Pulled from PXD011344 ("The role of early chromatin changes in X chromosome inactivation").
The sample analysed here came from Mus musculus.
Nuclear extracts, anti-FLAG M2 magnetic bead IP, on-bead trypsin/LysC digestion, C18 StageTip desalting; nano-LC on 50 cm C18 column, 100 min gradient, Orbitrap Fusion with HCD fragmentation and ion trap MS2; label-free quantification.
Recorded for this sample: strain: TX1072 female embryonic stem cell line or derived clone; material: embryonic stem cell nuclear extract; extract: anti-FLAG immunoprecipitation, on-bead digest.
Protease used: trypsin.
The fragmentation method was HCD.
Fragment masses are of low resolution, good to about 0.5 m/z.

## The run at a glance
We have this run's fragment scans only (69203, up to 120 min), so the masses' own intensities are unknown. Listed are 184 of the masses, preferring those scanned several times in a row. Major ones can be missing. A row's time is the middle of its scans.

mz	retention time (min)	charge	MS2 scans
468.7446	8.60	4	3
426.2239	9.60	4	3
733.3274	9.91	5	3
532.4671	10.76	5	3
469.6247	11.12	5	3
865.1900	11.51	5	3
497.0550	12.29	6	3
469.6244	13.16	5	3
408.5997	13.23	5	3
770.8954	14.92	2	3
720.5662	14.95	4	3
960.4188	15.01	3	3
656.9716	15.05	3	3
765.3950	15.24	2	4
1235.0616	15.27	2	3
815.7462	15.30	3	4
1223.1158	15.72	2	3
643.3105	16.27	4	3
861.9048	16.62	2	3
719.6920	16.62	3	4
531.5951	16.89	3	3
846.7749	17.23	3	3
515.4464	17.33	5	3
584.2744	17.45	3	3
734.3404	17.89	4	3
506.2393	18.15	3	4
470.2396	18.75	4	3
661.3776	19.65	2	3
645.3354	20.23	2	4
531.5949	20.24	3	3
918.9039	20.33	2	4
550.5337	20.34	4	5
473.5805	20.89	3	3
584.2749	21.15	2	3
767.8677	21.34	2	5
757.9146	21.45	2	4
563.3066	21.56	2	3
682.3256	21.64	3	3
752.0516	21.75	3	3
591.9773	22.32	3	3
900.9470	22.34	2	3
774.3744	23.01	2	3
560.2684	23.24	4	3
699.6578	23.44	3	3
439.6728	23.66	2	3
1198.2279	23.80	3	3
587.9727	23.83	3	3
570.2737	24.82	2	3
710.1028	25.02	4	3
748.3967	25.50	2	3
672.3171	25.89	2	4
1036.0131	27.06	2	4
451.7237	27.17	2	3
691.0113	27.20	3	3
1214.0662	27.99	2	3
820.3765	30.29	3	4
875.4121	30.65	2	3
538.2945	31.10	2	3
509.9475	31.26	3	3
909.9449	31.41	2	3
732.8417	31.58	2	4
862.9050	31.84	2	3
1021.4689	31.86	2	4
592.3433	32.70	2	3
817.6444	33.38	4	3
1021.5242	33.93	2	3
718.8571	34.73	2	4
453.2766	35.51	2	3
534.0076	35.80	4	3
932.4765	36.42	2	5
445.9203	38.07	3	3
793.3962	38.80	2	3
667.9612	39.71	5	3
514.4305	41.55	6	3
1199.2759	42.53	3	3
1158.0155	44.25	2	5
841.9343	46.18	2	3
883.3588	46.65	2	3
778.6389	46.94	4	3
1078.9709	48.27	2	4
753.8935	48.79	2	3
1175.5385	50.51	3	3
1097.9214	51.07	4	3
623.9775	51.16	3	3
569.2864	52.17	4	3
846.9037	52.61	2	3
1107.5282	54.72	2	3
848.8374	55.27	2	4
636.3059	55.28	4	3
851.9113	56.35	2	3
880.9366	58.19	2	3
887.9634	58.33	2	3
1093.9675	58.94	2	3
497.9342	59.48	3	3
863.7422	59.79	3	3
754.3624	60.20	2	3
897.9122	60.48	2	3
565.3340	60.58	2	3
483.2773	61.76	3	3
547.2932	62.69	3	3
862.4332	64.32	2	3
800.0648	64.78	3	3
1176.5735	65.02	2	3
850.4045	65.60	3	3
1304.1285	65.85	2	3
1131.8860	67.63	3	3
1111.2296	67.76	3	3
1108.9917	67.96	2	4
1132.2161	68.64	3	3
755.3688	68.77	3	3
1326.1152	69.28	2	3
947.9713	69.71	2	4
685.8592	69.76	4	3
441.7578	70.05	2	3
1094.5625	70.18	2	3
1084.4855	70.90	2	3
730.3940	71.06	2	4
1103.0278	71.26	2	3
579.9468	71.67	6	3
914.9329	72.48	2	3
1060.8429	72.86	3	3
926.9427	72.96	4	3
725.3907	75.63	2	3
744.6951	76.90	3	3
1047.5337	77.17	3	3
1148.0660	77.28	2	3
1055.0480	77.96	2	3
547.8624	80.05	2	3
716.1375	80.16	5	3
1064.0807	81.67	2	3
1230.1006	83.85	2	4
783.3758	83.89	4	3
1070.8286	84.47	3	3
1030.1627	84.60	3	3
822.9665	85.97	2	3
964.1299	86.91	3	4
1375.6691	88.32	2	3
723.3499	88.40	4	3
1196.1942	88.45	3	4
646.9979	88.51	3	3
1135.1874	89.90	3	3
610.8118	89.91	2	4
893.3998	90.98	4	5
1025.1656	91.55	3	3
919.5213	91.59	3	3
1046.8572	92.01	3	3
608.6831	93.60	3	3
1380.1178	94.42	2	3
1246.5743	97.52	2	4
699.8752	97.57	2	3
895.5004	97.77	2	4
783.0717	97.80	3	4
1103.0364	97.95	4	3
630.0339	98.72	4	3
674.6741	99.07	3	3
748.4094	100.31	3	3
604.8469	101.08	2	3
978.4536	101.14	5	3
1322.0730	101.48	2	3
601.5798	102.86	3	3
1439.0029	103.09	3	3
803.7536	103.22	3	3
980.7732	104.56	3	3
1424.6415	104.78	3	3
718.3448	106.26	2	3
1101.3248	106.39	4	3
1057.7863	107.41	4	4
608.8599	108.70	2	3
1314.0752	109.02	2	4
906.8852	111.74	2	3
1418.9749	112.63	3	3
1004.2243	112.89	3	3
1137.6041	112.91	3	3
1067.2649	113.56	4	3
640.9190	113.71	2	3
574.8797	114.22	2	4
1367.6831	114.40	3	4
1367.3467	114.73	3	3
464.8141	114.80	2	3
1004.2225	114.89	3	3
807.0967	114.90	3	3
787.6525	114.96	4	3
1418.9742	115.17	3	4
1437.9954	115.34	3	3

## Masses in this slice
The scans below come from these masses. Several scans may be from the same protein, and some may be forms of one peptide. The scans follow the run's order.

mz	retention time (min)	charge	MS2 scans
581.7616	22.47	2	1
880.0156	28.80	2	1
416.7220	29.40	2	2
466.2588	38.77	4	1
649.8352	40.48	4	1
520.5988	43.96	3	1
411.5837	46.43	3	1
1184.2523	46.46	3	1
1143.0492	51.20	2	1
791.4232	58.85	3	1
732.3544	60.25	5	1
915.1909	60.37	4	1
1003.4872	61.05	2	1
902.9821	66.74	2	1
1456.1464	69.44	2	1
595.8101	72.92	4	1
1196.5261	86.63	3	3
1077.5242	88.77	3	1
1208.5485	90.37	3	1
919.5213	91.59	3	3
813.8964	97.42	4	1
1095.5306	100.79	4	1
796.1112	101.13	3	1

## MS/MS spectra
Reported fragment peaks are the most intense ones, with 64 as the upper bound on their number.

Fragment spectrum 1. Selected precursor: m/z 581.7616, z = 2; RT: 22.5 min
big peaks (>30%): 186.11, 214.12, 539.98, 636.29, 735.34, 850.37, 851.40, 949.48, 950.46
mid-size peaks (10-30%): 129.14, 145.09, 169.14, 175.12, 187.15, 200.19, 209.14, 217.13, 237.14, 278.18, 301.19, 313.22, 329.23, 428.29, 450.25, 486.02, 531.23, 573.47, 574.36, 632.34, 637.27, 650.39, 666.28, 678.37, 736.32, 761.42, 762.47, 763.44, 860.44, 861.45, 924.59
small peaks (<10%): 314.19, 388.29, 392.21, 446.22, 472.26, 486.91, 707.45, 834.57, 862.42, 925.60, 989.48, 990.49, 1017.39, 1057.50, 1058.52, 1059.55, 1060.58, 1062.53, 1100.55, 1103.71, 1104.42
Assignment: NVVDVGEGDCR
Reliability: 0.99
Source protein: Tensin-1 (Tns1, E9Q0S6)
Fragment matches: y1 at 175.12, a2 at 186.11, b2 at 214.12, y2 at 278.18, b3 at 313.22, b4 at 428.29, y4 at 450.25, y6 at 636.29, y6 iso1 at 637.27, y7 at 735.34, y8 at 850.37, y8 iso1 at 851.40, y9 at 949.48, y9 iso1 at 950.46

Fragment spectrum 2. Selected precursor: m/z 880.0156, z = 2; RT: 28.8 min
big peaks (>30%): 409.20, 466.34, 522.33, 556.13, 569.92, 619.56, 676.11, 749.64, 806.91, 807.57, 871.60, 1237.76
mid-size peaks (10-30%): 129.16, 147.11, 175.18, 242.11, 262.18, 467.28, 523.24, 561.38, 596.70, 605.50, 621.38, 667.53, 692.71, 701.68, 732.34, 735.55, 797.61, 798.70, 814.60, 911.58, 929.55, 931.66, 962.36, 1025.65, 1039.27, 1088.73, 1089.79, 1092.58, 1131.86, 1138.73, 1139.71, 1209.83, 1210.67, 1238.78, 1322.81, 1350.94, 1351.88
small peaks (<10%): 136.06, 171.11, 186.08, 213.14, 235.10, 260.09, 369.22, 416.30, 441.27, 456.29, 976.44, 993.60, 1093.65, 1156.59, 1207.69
Assignment: GKVRDKLNNLVLFDK
Reliability: 0.99
Source protein: Small ribosomal subunit protein eS25 (Rps25, P62852)
Fragment matches: y1-H2O at 129.16, y1 at 147.11, b2 at 186.08, y2 at 262.18, y3 at 409.20, b4 at 441.27, b8++ at 456.29, y4 at 522.33, y4 iso1 at 523.24, b10++ at 569.92, b11++ at 619.56, y5 at 621.38, b12++ at 676.11, b13++ at 749.64, b7 at 797.61, b14++ at 806.91, b8 at 911.58, b9 at 1025.65, b10 at 1138.73, b10 iso1 at 1139.71, b11 at 1237.76, b11 iso1 at 1238.78, b12 at 1350.94, b12 iso1 at 1351.88

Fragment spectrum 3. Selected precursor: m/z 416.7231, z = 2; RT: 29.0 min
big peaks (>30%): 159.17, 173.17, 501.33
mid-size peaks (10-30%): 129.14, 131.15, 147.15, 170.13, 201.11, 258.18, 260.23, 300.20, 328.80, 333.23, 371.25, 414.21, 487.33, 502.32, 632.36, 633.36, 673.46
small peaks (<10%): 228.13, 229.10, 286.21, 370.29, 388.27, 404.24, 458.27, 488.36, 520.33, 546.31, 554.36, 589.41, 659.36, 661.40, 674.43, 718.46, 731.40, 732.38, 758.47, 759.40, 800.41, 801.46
Assignment: TVMPAWK
Reliability: 0.99
Source protein: Taperin (Tprn, A2AI08)
Fragment matches: y1-H2O at 129.14, y1 at 147.15, imm. W at 159.17, a2 at 173.17, b2 at 201.11, y2 at 333.23, y3 at 404.24, y4 at 501.33, y4 iso1 at 502.32, y5 at 632.36, y6 at 731.40

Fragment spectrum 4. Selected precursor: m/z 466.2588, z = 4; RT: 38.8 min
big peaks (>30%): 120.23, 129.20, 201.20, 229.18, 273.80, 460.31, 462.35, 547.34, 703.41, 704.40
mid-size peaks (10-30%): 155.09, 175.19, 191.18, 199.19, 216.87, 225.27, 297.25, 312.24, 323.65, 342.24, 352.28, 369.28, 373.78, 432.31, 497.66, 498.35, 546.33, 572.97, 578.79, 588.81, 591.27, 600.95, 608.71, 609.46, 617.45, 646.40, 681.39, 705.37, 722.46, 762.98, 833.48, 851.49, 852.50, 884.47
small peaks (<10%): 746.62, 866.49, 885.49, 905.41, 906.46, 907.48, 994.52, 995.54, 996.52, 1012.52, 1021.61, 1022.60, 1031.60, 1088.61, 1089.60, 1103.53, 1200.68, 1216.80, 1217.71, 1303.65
Assignment: KELDRLLSGFGVDREK
Reliability: 0.99
Source protein: Tensin-1 (Tns1, E9Q0S6)
Fragment matches: imm. F at 120.23, y1-H2O at 129.20, y3++ at 216.87, y5++ at 323.65, y6++ at 352.28, y3 at 432.31, y9++ or b9-H2O++ at 497.66, y4 at 547.34, y15+++ at 578.79, b11++ at 608.71, y5 at 646.40, y6 at 703.41, y13++ at 746.62, y7-NH3 at 833.48, b7-NH3 at 851.49, y8 at 907.48, y9 at 994.52, b9 at 1012.52, b11 at 1216.80

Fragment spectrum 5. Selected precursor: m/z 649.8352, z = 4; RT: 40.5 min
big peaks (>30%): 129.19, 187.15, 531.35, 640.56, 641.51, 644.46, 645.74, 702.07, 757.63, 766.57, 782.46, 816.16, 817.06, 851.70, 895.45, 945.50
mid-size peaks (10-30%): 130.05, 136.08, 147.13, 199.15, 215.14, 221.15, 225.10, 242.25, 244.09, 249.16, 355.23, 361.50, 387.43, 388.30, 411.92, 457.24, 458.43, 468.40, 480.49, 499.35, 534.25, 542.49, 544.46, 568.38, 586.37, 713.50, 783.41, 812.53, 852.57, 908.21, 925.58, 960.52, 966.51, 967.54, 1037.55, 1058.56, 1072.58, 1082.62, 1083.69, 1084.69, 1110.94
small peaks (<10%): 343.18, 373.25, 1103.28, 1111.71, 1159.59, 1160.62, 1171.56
Assignment: KTFFEELAVEDKQAGEEEKLQK
Reliability: 0.99
Source protein: ATP-binding cassette sub-family F member 1 (Abcf1, Q6P542)
Fragment matches: y1-H2O at 129.19, y1 at 147.13, y3 at 388.30, y12+++ at 468.40, y4-NH3 at 499.35, y14+++ at 544.46, y15+++ at 568.38, y11++ at 644.46, y12++ at 702.07, y13++ at 766.57, b6 at 782.46, y14++ at 816.16, y15++ at 851.70, b7 at 895.45, y16++ at 908.21, y8 at 960.52, b8 at 966.51, y19++ at 1110.94, y10 at 1159.59

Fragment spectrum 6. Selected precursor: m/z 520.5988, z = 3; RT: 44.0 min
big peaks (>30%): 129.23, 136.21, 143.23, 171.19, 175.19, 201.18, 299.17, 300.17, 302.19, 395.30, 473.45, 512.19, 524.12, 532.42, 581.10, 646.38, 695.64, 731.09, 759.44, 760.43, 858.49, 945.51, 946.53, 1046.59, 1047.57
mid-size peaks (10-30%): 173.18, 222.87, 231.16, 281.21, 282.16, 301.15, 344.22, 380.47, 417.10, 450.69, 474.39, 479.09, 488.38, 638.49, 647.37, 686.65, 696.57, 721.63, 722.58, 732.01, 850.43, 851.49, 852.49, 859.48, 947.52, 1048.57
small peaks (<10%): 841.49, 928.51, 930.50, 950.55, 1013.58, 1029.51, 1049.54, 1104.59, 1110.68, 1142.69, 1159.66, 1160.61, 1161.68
Assignment: VADDLTSVINHGYR
Reliability: 0.99
Source protein: E3 ubiquitin-protein ligase TRIM35 (Trim35, Q8C006)
Fragment matches: imm. Y at 136.21, a2 at 143.23, b2 at 171.19, y1 at 175.19, y6++ at 380.47, y3 at 395.30, y8++ at 473.45, y9++ at 524.12, y4 at 532.42, y5 at 646.38, y5 iso1 at 647.37, y12-H2O++ at 686.65, y12++ at 695.64, y13++ at 731.09, y6 at 759.44, y6 iso1 at 760.43, y7-NH3 at 841.49, y7 at 858.49, y7 iso1 at 859.48, y8-NH3 at 928.51, y8 at 945.51, y8 iso1 at 946.53, y9-NH3 at 1029.51, y9 at 1046.59, y9 iso1 at 1047.57, y10 at 1159.66, y10 iso1 at 1160.61

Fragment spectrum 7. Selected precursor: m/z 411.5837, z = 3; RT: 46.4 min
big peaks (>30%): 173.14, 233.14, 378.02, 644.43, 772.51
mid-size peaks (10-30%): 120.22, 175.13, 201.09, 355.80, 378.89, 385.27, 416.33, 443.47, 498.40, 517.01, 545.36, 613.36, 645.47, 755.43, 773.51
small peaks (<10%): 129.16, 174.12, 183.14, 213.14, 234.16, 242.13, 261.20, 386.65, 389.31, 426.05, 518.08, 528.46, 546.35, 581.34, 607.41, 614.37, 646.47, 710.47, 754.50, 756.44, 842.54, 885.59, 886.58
Assignment: SLFLQVEKLR
Reliability: 0.99
Source protein: E3 ubiquitin-protein ligase TRIM71 (Trim71, Q1PSW8)
Fragment matches: imm. F at 120.22, a2 at 173.14, y1 at 175.13, b2-H2O at 183.14, b2 at 201.09, y6++ at 386.65, y3 at 416.33, y7++ at 443.47, y8++ at 517.01, y4 at 545.36, y4 iso1 at 546.35, y5 at 644.43, y5 iso1 at 645.47, y6-H2O at 754.50, y6-NH3 at 755.43, y6-NH3 iso1 at 756.44, y6 at 772.51, y6 iso1 at 773.51, y7 at 885.59, y7 iso1 at 886.58

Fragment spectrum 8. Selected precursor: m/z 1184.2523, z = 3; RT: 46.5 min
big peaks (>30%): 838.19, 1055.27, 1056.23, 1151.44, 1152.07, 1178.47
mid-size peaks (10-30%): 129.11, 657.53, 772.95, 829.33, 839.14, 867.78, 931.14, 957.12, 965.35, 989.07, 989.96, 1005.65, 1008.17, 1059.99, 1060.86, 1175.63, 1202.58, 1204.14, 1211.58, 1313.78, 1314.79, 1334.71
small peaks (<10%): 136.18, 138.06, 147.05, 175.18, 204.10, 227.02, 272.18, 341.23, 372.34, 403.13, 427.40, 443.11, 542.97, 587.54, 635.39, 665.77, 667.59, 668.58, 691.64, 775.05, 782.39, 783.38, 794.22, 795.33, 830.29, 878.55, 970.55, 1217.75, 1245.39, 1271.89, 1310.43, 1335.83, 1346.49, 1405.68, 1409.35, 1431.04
Assignment: none found

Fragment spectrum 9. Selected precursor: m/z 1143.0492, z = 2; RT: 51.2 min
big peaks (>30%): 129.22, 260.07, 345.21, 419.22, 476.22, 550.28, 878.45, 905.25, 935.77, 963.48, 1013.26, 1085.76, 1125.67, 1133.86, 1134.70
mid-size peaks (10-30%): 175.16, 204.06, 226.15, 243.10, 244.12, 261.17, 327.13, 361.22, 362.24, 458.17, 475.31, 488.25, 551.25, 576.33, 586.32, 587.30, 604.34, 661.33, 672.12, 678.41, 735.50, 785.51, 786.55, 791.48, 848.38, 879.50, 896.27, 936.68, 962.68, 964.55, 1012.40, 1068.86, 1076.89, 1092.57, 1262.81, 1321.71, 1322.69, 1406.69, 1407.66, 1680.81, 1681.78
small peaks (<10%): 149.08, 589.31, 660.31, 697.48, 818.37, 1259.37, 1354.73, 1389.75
Assignment: MQTDKPFDQTTISLQMGTNK with an M+1 precursor
Reliability: 0.85
Other candidates: MQTDKPFDQ[Deamidated]TTISLQMGTNK, 0.05
Either deamidation, or the instrument picked a heavier isotope.
Source protein: Calponin-3 (Cnn3, Q9DAW9)
Fragment matches for the leading candidate: y1-H2O at 129.22, b2-NH3 at 243.10, y2-NH3 at 244.12, b2 at 260.07, y2 at 261.17, y3-NH3 at 345.21, b3 at 361.22, y3 at 362.24, y4 at 419.22, b4-H2O at 458.17, b4 at 476.22, y5 at 550.28, y5 iso1 at 551.25, a5 at 576.33, b5-H2O at 586.32, b5 at 604.34, y6-H2O at 660.31, y6-NH3 or y12++ at 661.33, y6 at 678.41, y7 at 791.48, b7 at 848.38, y8 at 878.45, y8 iso1 at 879.50, y16++ at 905.25, y17++ at 962.68, b8 at 963.48, b8 iso1 at 964.55, y18++ at 1013.26, y10 at 1092.57, p-H2O++ at 1133.86, y12 at 1321.71, y12 iso1 at 1322.69, b12-NH3 at 1389.75, b12 at 1406.69, b12 iso1 at 1407.66, y15 at 1680.81, y15 iso1 at 1681.78

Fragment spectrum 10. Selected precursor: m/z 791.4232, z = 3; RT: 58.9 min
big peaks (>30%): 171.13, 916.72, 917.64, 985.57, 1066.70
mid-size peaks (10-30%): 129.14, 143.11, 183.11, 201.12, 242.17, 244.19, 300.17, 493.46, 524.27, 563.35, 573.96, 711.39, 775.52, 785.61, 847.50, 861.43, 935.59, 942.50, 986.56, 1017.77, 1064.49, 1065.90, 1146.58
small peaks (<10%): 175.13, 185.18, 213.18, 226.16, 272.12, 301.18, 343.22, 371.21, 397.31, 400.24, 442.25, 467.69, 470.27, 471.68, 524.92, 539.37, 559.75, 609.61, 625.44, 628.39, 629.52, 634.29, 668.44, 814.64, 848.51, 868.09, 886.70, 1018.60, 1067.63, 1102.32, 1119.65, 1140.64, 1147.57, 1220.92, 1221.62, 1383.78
Assignment: VAAPCVPPSSHELVPITTETVPK
Reliability: 0.90
Source protein: Tensin-1 (Tns1, E9Q0S6)
Fragment matches: y1-H2O at 129.14, a2 at 143.11, b2 at 171.13, y2-H2O at 226.16, b3 at 242.17, y2 at 244.19, y3 at 343.22, b5 at 442.25, y9++ at 493.46, y20+++ at 711.39, y7 at 775.52, p-H2O+++ at 785.61, y16++ at 868.09, y17++ at 916.72, y9 at 985.57, y9 iso1 at 986.56, y19++ at 1017.77, y20++ at 1065.90

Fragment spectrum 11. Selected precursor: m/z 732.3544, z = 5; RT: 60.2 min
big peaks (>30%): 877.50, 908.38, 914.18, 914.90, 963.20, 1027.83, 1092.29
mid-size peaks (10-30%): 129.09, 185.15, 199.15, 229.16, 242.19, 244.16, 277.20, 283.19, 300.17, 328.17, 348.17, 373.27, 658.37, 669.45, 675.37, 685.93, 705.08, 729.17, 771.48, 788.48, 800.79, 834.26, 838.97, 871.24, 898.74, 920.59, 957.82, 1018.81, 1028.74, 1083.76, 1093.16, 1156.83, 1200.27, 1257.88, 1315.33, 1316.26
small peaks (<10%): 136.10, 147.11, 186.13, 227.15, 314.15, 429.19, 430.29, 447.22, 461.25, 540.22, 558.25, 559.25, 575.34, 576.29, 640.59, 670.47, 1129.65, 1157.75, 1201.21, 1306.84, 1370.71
Assignment: GGNVFEALIQDDSEEEEEEEENRVLKPAKPEK
Reliability: 0.99
Source protein: ATP-binding cassette sub-family F member 1 (Abcf1, Q6P542)
Fragment matches: y1-H2O at 129.09, y1 at 147.11, b3 at 229.16, a4 at 300.17, b4 at 328.17, y3 at 373.27, a6 at 576.29, y11++ at 640.59, b7-NH3 at 658.37, y6 at 669.45, y6 iso1 at 670.47, b7 at 675.37, y12++ at 705.08, b8-NH3 or y19+++ at 771.48, b8 at 788.48, y20+++ at 800.79, y14++ at 834.26, y21+++ at 838.97, y22+++ at 877.50, y15++ at 898.74, y24+++ at 957.82, y16++ at 963.20, y17++ at 1027.83, y18++ at 1092.29, y19++ at 1156.83, y20++ at 1200.27, y21++ at 1257.88, y22++ at 1315.33

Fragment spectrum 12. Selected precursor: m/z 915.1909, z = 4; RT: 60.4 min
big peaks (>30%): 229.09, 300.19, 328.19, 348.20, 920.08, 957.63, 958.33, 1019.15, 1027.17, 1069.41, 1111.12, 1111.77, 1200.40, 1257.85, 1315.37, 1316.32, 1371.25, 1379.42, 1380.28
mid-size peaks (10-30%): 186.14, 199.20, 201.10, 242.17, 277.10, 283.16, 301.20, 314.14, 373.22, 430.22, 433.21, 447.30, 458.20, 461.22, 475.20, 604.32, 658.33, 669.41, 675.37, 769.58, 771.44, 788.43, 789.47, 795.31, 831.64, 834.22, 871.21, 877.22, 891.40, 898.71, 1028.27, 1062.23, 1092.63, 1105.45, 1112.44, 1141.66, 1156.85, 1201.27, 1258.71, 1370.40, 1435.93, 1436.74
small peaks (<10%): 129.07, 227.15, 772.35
The same neutral mass as scan 11, in a different charge state and at about the same time. The peaks in common include that scan's y14++, y15++, y19++, y20++, y21++, y22++, y22+++ and y24+++.
Assignment: GGNVFEALIQDDSEEEEEEEENRVLKPAKPEK
Reliability: 0.99
Source protein: ATP-binding cassette sub-family F member 1 (Abcf1, Q6P542)
Fragment matches: y1-H2O at 129.07, a3 at 201.10, b3 at 229.09, b4 at 328.19, y3 at 373.22, b5-NH3 at 458.20, b5 at 475.20, b6 at 604.32, b7-NH3 at 658.33, y6 at 669.41, b7 at 675.37, y13++ at 769.58, b8-NH3 or y19+++ at 771.44, b8 at 788.43, b8 iso1 at 789.47, y14++ at 834.22, y22+++ at 877.22, y15++ at 898.71, y23+++ at 920.08, y24+++ at 957.63, y26+++ at 1019.15, y27+++ at 1062.23, y28+++ at 1111.12, y19++ at 1156.85, y20++ at 1200.40, y21++ at 1257.85, y22++ at 1315.37, y23++ at 1379.42, y24++ at 1435.93

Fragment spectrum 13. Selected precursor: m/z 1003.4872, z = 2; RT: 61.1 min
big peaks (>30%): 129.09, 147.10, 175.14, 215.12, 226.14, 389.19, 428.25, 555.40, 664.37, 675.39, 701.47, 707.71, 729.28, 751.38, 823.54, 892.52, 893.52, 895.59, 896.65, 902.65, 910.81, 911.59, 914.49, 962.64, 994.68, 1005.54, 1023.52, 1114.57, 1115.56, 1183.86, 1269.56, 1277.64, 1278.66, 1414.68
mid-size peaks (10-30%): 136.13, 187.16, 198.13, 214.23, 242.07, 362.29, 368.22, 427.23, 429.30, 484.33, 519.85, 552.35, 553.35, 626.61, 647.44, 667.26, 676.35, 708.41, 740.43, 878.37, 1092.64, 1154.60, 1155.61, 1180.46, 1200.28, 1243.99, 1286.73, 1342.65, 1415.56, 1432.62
Assignment: TLFTEHYLSYSPGSFTR
Reliability: 0.99
Source protein: Protein FAM83D (Fam83d, Q9D7I8)
Fragment matches: imm. Y at 136.13, y1 at 175.14, a2 at 187.16, b2-NH3 at 198.13, b2 at 215.12, b3 at 362.29, y6 at 664.37, b6 at 729.28, y7 at 751.38, b7 at 892.52, b7 iso1 at 893.52, y15++ at 896.65, y8 at 914.49, p-H2O++ at 994.68, b8 at 1005.54, b9 at 1092.64, y10 at 1114.57, y10 iso1 at 1115.56, y11 at 1277.64, y11 iso1 at 1278.66, b11 at 1342.65, y12 at 1414.68, y12 iso1 at 1415.56

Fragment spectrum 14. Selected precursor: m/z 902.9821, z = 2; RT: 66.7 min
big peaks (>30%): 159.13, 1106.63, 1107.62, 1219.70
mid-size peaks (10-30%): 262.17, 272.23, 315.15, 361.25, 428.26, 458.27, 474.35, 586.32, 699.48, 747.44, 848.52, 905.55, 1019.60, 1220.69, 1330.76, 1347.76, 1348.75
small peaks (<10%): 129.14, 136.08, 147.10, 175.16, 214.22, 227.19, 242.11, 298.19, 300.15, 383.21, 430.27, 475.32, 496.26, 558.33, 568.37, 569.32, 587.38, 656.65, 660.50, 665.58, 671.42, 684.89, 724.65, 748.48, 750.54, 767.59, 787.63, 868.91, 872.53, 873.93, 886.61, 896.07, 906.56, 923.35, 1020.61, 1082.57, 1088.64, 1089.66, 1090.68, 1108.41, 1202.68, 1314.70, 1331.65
Assignment: SALWQISNGTSSVIVSR
Reliability: 0.99
Source protein: Isoform 3 of F-box/WD repeat-containing protein 11 (Fbxw11, Q5SRY7-3) (or a close relative)
Fragment matches: y1 at 175.16, y2 at 262.17, b3 at 272.23, y3 at 361.25, a4 at 430.27, b4 at 458.27, y4 at 474.35, y4 iso1 at 475.32, a5 at 558.33, b5-H2O at 568.37, b5-NH3 at 569.32, b5 at 586.32, b5 iso1 at 587.38, y6 at 660.50, y13-H2O++ at 665.58, a6 at 671.42, b6 at 699.48, y7 at 747.44, y7 iso1 at 748.48, y14++ at 767.59, y8 at 848.52, a8 at 872.53, y9 at 905.55, y9 iso1 at 906.56, y10 at 1019.60, y10 iso1 at 1020.61, y11-H2O at 1088.64, y11-NH3 at 1089.66, y11-NH3 iso1 at 1090.68, y11 at 1106.63, y11 iso1 at 1107.62, y12-NH3 at 1202.68, y12 at 1219.70, y12 iso1 at 1220.69, b13-NH3 at 1314.70, y13-NH3 at 1330.76, b13 at 1331.65, y13 at 1347.76, y13 iso1 at 1348.75

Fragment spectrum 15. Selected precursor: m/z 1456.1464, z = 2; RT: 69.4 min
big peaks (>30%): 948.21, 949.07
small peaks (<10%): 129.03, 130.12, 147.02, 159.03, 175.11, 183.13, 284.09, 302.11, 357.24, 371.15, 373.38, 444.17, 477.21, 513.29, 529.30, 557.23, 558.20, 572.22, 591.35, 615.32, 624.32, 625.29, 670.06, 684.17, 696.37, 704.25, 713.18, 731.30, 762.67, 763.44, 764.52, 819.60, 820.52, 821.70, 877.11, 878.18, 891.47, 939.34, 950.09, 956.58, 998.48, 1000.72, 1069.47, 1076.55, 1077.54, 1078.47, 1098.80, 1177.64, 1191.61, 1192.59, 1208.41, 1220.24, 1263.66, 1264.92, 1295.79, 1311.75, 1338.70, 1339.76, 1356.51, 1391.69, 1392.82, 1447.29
Assignment: EDLESMDKEVDDILGEGSDDSDIEKK
Reliability: 0.90
Source protein: RNA polymerase II subunit A C-terminal domain phosphatase (Ctdp1, Q7TSG2)
Fragment matches: y5-NH3 at 615.32, b7 at 820.52, b7 iso1 at 821.70, b8 at 948.21, b8 iso1 at 949.07, y10-NH3 at 1076.55, a11 at 1263.66, y25++ at 1391.69, y13 at 1392.82, p-H2O++ at 1447.29

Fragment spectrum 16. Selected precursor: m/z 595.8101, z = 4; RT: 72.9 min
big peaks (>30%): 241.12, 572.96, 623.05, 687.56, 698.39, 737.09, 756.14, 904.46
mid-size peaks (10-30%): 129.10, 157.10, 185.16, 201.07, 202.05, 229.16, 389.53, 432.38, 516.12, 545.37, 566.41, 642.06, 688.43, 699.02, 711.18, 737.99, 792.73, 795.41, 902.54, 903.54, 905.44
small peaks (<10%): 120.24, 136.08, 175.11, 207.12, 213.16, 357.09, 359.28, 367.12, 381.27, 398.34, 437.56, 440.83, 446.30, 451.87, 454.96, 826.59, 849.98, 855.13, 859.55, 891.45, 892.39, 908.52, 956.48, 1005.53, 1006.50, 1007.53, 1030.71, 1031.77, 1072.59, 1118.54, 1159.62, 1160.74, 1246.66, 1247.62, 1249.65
Assignment: TNHTLNNLVETLLREEAEGAR
Reliability: 0.90
Source protein: E3 ubiquitin-protein ligase TRIM35 (Trim35, Q8C006)
Fragment matches: y1-H2O at 157.10, y1 at 175.11, y2-NH3 at 229.16, y7++ at 381.27, b7++ at 398.34, y4 at 432.38, b8++ at 454.96, y9++ at 516.12, y11++ at 623.05, y12++ at 687.56, y13++ at 737.09, b7 at 795.41, b8-NH3 at 891.45, b8 at 908.52, y18-H2O++ at 1005.53

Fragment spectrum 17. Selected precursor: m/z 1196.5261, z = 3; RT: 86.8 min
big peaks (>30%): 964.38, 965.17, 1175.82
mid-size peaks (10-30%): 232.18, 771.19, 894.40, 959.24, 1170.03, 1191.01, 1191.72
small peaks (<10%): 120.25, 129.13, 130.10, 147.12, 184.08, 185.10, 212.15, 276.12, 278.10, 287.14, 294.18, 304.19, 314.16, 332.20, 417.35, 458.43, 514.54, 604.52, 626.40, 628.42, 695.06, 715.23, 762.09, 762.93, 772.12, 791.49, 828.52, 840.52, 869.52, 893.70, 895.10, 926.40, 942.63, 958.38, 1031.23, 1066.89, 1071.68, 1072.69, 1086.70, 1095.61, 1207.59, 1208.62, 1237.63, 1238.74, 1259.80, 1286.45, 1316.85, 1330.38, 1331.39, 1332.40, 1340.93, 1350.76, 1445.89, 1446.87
Assignment: no peptide assigned

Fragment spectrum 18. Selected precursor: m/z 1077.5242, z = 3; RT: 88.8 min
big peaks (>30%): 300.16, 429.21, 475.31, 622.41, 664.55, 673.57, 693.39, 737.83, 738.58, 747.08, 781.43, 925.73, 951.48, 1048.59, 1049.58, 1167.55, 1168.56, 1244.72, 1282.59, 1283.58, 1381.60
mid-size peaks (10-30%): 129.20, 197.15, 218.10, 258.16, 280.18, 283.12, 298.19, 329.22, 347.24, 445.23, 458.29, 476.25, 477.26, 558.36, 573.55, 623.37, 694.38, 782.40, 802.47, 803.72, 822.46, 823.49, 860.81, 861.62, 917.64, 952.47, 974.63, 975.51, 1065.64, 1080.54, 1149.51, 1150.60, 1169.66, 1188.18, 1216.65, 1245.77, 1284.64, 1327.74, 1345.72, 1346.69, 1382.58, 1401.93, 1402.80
Assignment: NGQEPVRPGLPVTFIDEVDSEEEAFQEAK
Reliability: 0.99
Source protein: Taperin (Tprn, A2AI08)
Fragment matches: y1-H2O at 129.20, y2 at 218.10, b3-NH3 at 283.12, b3 at 300.16, y3-H2O at 329.22, y3 at 347.24, b4 at 429.21, y4-NH3 at 458.29, y4 at 475.31, y4 iso1 at 476.25, b11++ at 573.55, y5 at 622.41, y5 iso1 at 623.37, b13++ at 673.57, y6 at 693.39, y6 iso1 at 694.38, b14++ at 747.08, b7 at 781.43, b7 iso1 at 782.40, b15++ at 803.72, y7 at 822.46, y7 iso1 at 823.49, b17++ at 925.73, y8 at 951.48, y8 iso1 at 952.47, b18++ at 975.51, b10 at 1048.59, b10 iso1 at 1049.58, y9 at 1080.54, y10-H2O at 1149.51, y10 at 1167.55, y10 iso1 at 1168.56, y22-H2O++ or a12 at 1216.65, b12 at 1244.72, b12 iso1 at 1245.77, y11 at 1282.59, y11 iso1 at 1283.58, b13-H2O at 1327.74, b13 at 1345.72, b13 iso1 at 1346.69, y12 at 1381.60, y12 iso1 at 1382.58, y25++ at 1401.93

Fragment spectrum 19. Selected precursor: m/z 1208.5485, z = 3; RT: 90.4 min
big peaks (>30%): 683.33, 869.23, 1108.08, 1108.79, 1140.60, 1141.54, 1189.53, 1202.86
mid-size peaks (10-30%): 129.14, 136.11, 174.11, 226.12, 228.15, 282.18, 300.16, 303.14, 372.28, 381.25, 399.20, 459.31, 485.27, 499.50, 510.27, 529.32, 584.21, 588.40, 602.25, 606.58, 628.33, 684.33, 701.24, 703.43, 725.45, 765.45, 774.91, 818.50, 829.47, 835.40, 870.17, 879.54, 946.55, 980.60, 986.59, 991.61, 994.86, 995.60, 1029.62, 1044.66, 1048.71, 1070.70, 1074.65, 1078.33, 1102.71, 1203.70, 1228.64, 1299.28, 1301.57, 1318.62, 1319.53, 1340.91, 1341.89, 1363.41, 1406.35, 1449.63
Assignment: [Acetyl]-MEPDSVIEDKTIELMNTSVMEDQNEDESPKK
Reliability: 0.99
Source protein: Isoform 3 of F-box/WD repeat-containing protein 11 (Fbxw11, Q5SRY7-3)
Fragment matches: y1-H2O at 129.14, b1 at 174.11, b2 at 303.14, y3 at 372.28, y4 at 459.31, b5-H2O at 584.21, y5 at 588.40, b5 at 602.25, b6-H2O at 683.33, b6-H2O iso1 at 684.33, b6 at 701.24, y6 at 703.43, y12++ at 725.45, b13++ at 765.45, y13++ at 774.91, y14++ at 818.50, y15++ at 869.23, y8 at 946.55, y17++ at 991.61, b17++ at 994.86, b18-H2O++ at 1029.62, y9 at 1074.65, y29+++ at 1108.08, y10 at 1189.53, p-H2O+++ at 1202.86, y11-NH3 at 1301.57, y11 at 1318.62, y11 iso1 at 1319.53, y12 at 1449.63

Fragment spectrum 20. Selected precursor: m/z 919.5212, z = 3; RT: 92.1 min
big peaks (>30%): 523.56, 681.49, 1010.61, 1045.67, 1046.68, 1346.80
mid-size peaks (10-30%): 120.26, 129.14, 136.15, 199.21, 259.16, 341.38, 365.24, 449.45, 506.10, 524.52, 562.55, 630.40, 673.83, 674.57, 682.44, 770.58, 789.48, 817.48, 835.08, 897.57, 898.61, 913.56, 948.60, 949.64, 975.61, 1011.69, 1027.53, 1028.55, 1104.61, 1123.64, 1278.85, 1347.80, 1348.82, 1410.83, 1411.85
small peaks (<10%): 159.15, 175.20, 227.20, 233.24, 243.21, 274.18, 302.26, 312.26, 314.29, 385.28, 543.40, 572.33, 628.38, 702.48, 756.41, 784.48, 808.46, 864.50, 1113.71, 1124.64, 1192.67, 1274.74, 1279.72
Assignment: TIRADNILIIESAPGFPPAVPPAAGIR
Reliability: 0.90
Source protein: Taperin (Tprn, A2AI08)
Fragment matches: imm. F at 120.26, y1 at 175.20, y7++ at 341.38, b8++ at 449.45, b9++ at 506.10, y11++ at 523.56, b10++ at 562.55, y14++ at 673.83, y7 at 681.49, y7 iso1 at 682.44, a7 at 756.41, b7 at 784.48, y17-H2O++ at 808.46, y17++ at 817.48, b8 at 897.57, b8 iso1 at 898.61, p-H2O+++ at 913.56, y10 at 948.60, y10 iso1 at 949.64, b9 at 1010.61, b9 iso1 at 1011.69, y11 at 1045.67, y11 iso1 at 1046.68, b10 at 1123.64, b10 iso1 at 1124.64, y12 at 1192.67, y14 at 1346.80, y14 iso1 at 1347.80, b13 at 1410.83, b13 iso1 at 1411.85

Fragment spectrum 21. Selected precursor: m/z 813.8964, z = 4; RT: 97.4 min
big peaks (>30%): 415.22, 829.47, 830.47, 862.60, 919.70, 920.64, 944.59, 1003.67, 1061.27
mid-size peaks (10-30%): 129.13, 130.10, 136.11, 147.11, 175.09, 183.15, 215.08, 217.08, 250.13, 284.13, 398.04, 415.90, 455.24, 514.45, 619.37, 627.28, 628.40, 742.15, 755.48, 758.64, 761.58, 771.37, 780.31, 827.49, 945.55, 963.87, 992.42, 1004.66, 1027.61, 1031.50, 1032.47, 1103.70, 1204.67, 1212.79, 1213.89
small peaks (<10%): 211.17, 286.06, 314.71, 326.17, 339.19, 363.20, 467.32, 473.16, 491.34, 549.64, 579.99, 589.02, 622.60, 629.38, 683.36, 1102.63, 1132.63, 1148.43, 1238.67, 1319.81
Assignment: MAQDLKDIIEHLNMAGGPADTSDPLQQICK
Reliability: 0.99
Source protein: Nuclear pore glycoprotein p62 (Nup62, Q63850)
Fragment matches: y1-H2O at 129.13, y1 at 147.11, a2 at 175.09, y2 at 250.13, y3 at 363.20, y7++ at 415.22, y4-H2O or y8++ at 473.16, y4 at 491.34, y5 at 619.37, b13++ at 761.58, y22+++ at 780.31, y7 at 829.47, y7 iso1 at 830.47, b15++ at 862.60, b17++ at 919.70, y8 at 944.59, y8 iso1 at 945.55, b19++ at 1003.67, y9 at 1031.50, y9 iso1 at 1032.47, b20++ at 1061.27, b21-H2O++ at 1102.63, y10 at 1132.63, b23++ at 1212.79

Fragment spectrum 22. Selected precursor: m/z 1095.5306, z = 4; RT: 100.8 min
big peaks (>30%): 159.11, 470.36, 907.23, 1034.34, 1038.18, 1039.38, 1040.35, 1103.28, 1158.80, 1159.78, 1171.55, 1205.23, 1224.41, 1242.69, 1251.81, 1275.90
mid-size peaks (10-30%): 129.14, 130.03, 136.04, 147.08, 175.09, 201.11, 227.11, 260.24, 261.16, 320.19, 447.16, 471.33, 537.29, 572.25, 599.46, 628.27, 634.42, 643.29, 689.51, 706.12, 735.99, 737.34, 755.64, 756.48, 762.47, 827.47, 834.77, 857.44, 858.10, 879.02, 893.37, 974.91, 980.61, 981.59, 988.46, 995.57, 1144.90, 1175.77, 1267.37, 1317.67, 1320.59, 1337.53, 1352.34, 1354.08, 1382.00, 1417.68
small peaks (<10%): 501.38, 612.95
Assignment: AAVAAHIQEVTHNQENVFDLQWMEVTDMSQEDIEPLLK
Reliability: 0.90
Source protein: Girdin (Ccdc88a, Q5SNZ0)
Fragment matches: y1-H2O at 129.14, y1 at 147.08, imm. W at 159.11, y2 at 260.24, b6++ at 261.16, y4 at 470.36, y4 iso1 at 471.33, y5 at 599.46, b7 at 634.42, b14++ at 735.99, b8 at 762.47, y7 at 827.47, b16++ at 857.44, b17++ at 907.23, b18++ at 980.61, b26+++ at 988.46, b19++ at 1038.18, b21++ at 1158.80, y10 at 1171.55, b22-H2O++ at 1242.69, b22++ at 1251.81, b24++ or y23-H2O++ at 1382.00, y12 at 1417.68

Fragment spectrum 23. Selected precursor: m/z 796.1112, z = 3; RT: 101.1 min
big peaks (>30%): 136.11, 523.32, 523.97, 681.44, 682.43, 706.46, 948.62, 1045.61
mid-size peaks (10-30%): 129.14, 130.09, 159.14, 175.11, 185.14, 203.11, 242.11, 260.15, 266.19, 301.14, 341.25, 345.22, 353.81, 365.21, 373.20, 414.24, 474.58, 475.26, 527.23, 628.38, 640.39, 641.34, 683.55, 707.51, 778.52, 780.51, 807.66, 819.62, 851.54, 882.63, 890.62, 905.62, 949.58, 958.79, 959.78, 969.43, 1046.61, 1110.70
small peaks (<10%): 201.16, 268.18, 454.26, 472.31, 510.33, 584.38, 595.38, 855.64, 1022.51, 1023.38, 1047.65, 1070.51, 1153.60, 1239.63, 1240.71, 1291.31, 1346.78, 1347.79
Relative to scan 20, this peptide measures about 370.23 Da lighter. Recurring here: that scan's y1, y7, y7++, y10, y11, y11++ and y14. Shifted by that mass: scan 20's b7 to 414.24 (b4 here), b8 to 527.23 (b5 here), b9 to 640.39 (b6 here).
Assignment: ADNILIIESAPGFPPAVPPAAGIR
Reliability: 0.99
Source protein: Taperin (Tprn, A2AI08)
Fragment matches: a2 at 159.14, y1 at 175.11, b3 at 301.14, y7++ at 341.25, y3 at 345.22, b4 at 414.24, b5-NH3 at 510.33, y11++ at 523.32, b5 at 527.23, y6 at 584.38, b6 at 640.39, b6 iso1 at 641.34, y7 at 681.44, y7 iso1 at 682.43, y8 at 780.51, y9 at 851.54, b8 at 882.63, y10 at 948.62, y10 iso1 at 949.58, b9 at 969.43, b10-H2O at 1022.51, y11 at 1045.61, y11 iso1 at 1046.61, y14 at 1346.78

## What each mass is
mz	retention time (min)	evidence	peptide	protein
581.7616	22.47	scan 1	NVVDVGEGDCR	Tns1
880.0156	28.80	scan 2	GKVRDKLNNLVLFDK	Rps25
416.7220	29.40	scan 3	TVMPAWK	Tprn
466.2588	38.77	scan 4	KELDRLLSGFGVDREK	Tns1
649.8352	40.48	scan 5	KTFFEELAVEDKQAGEEEKLQK	Abcf1
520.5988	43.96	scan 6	VADDLTSVINHGYR	Trim35
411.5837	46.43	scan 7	SLFLQVEKLR	Trim71
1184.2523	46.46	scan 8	unknown	-
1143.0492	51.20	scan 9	MQTDKPFDQTTISLQMGTNK with an M+1 precursor	Cnn3
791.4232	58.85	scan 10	VAAPCVPPSSHELVPITTETVPK	Tns1
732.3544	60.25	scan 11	GGNVFEALIQDDSEEEEEEEENRVLKPAKPEK	Abcf1
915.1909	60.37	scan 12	GGNVFEALIQDDSEEEEEEEENRVLKPAKPEK	Abcf1
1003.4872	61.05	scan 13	TLFTEHYLSYSPGSFTR	Fam83d
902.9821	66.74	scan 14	SALWQISNGTSSVIVSR	Fbxw11 (or a close relative)
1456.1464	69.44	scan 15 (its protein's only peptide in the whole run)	EDLESMDKEVDDILGEGSDDSDIEKK	Ctdp1 (rests on one peptide)
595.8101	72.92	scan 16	TNHTLNNLVETLLREEAEGAR	Trim35
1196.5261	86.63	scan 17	unknown	-
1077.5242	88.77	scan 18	NGQEPVRPGLPVTFIDEVDSEEEAFQEAK	Tprn
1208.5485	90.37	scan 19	[Acetyl]-MEPDSVIEDKTIELMNTSVMEDQNEDESPKK	Fbxw11
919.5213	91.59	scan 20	TIRADNILIIESAPGFPPAVPPAAGIR	Tprn
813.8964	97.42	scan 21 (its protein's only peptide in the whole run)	MAQDLKDIIEHLNMAGGPADTSDPLQQICK	Nup62 (rests on one peptide)
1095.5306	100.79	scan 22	AAVAAHIQEVTHNQENVFDLQWMEVTDMSQEDIEPLLK	Ccdc88a
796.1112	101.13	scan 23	ADNILIIESAPGFPPAVPPAAGIR	Tprn

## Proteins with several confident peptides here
- Scans 1, 4 and 10: 3 peptides of Tensin-1 (Tns1, E9Q0S6). These scans cover residues 104-137 and 609-624 of its 1888 residues.
- Scans 3, 18, 20 and 23: 4 peptides of Taperin (Tprn, A2AI08). These scans cover residues 13-19, 93-119 and 482-510 of its 749 residues.
- Scans 5, 11 and 12: 2 peptides of ATP-binding cassette sub-family F member 1 (Abcf1, Q6P542). These scans cover residues 39-60 and 126-157 of its 837 residues.
- Scans 6 and 16: 2 peptides of E3 ubiquitin-protein ligase TRIM35 (Trim35, Q8C006). These scans cover residues 71-91 and 317-330 of its 501 residues.
- Scans 14 and 19: 2 peptides of Isoform 3 of F-box/WD repeat-containing protein 11 (Fbxw11, Q5SRY7-3). These scans cover residues 1-48 of its 529 residues. 1 of the peptides could also come from a close relative.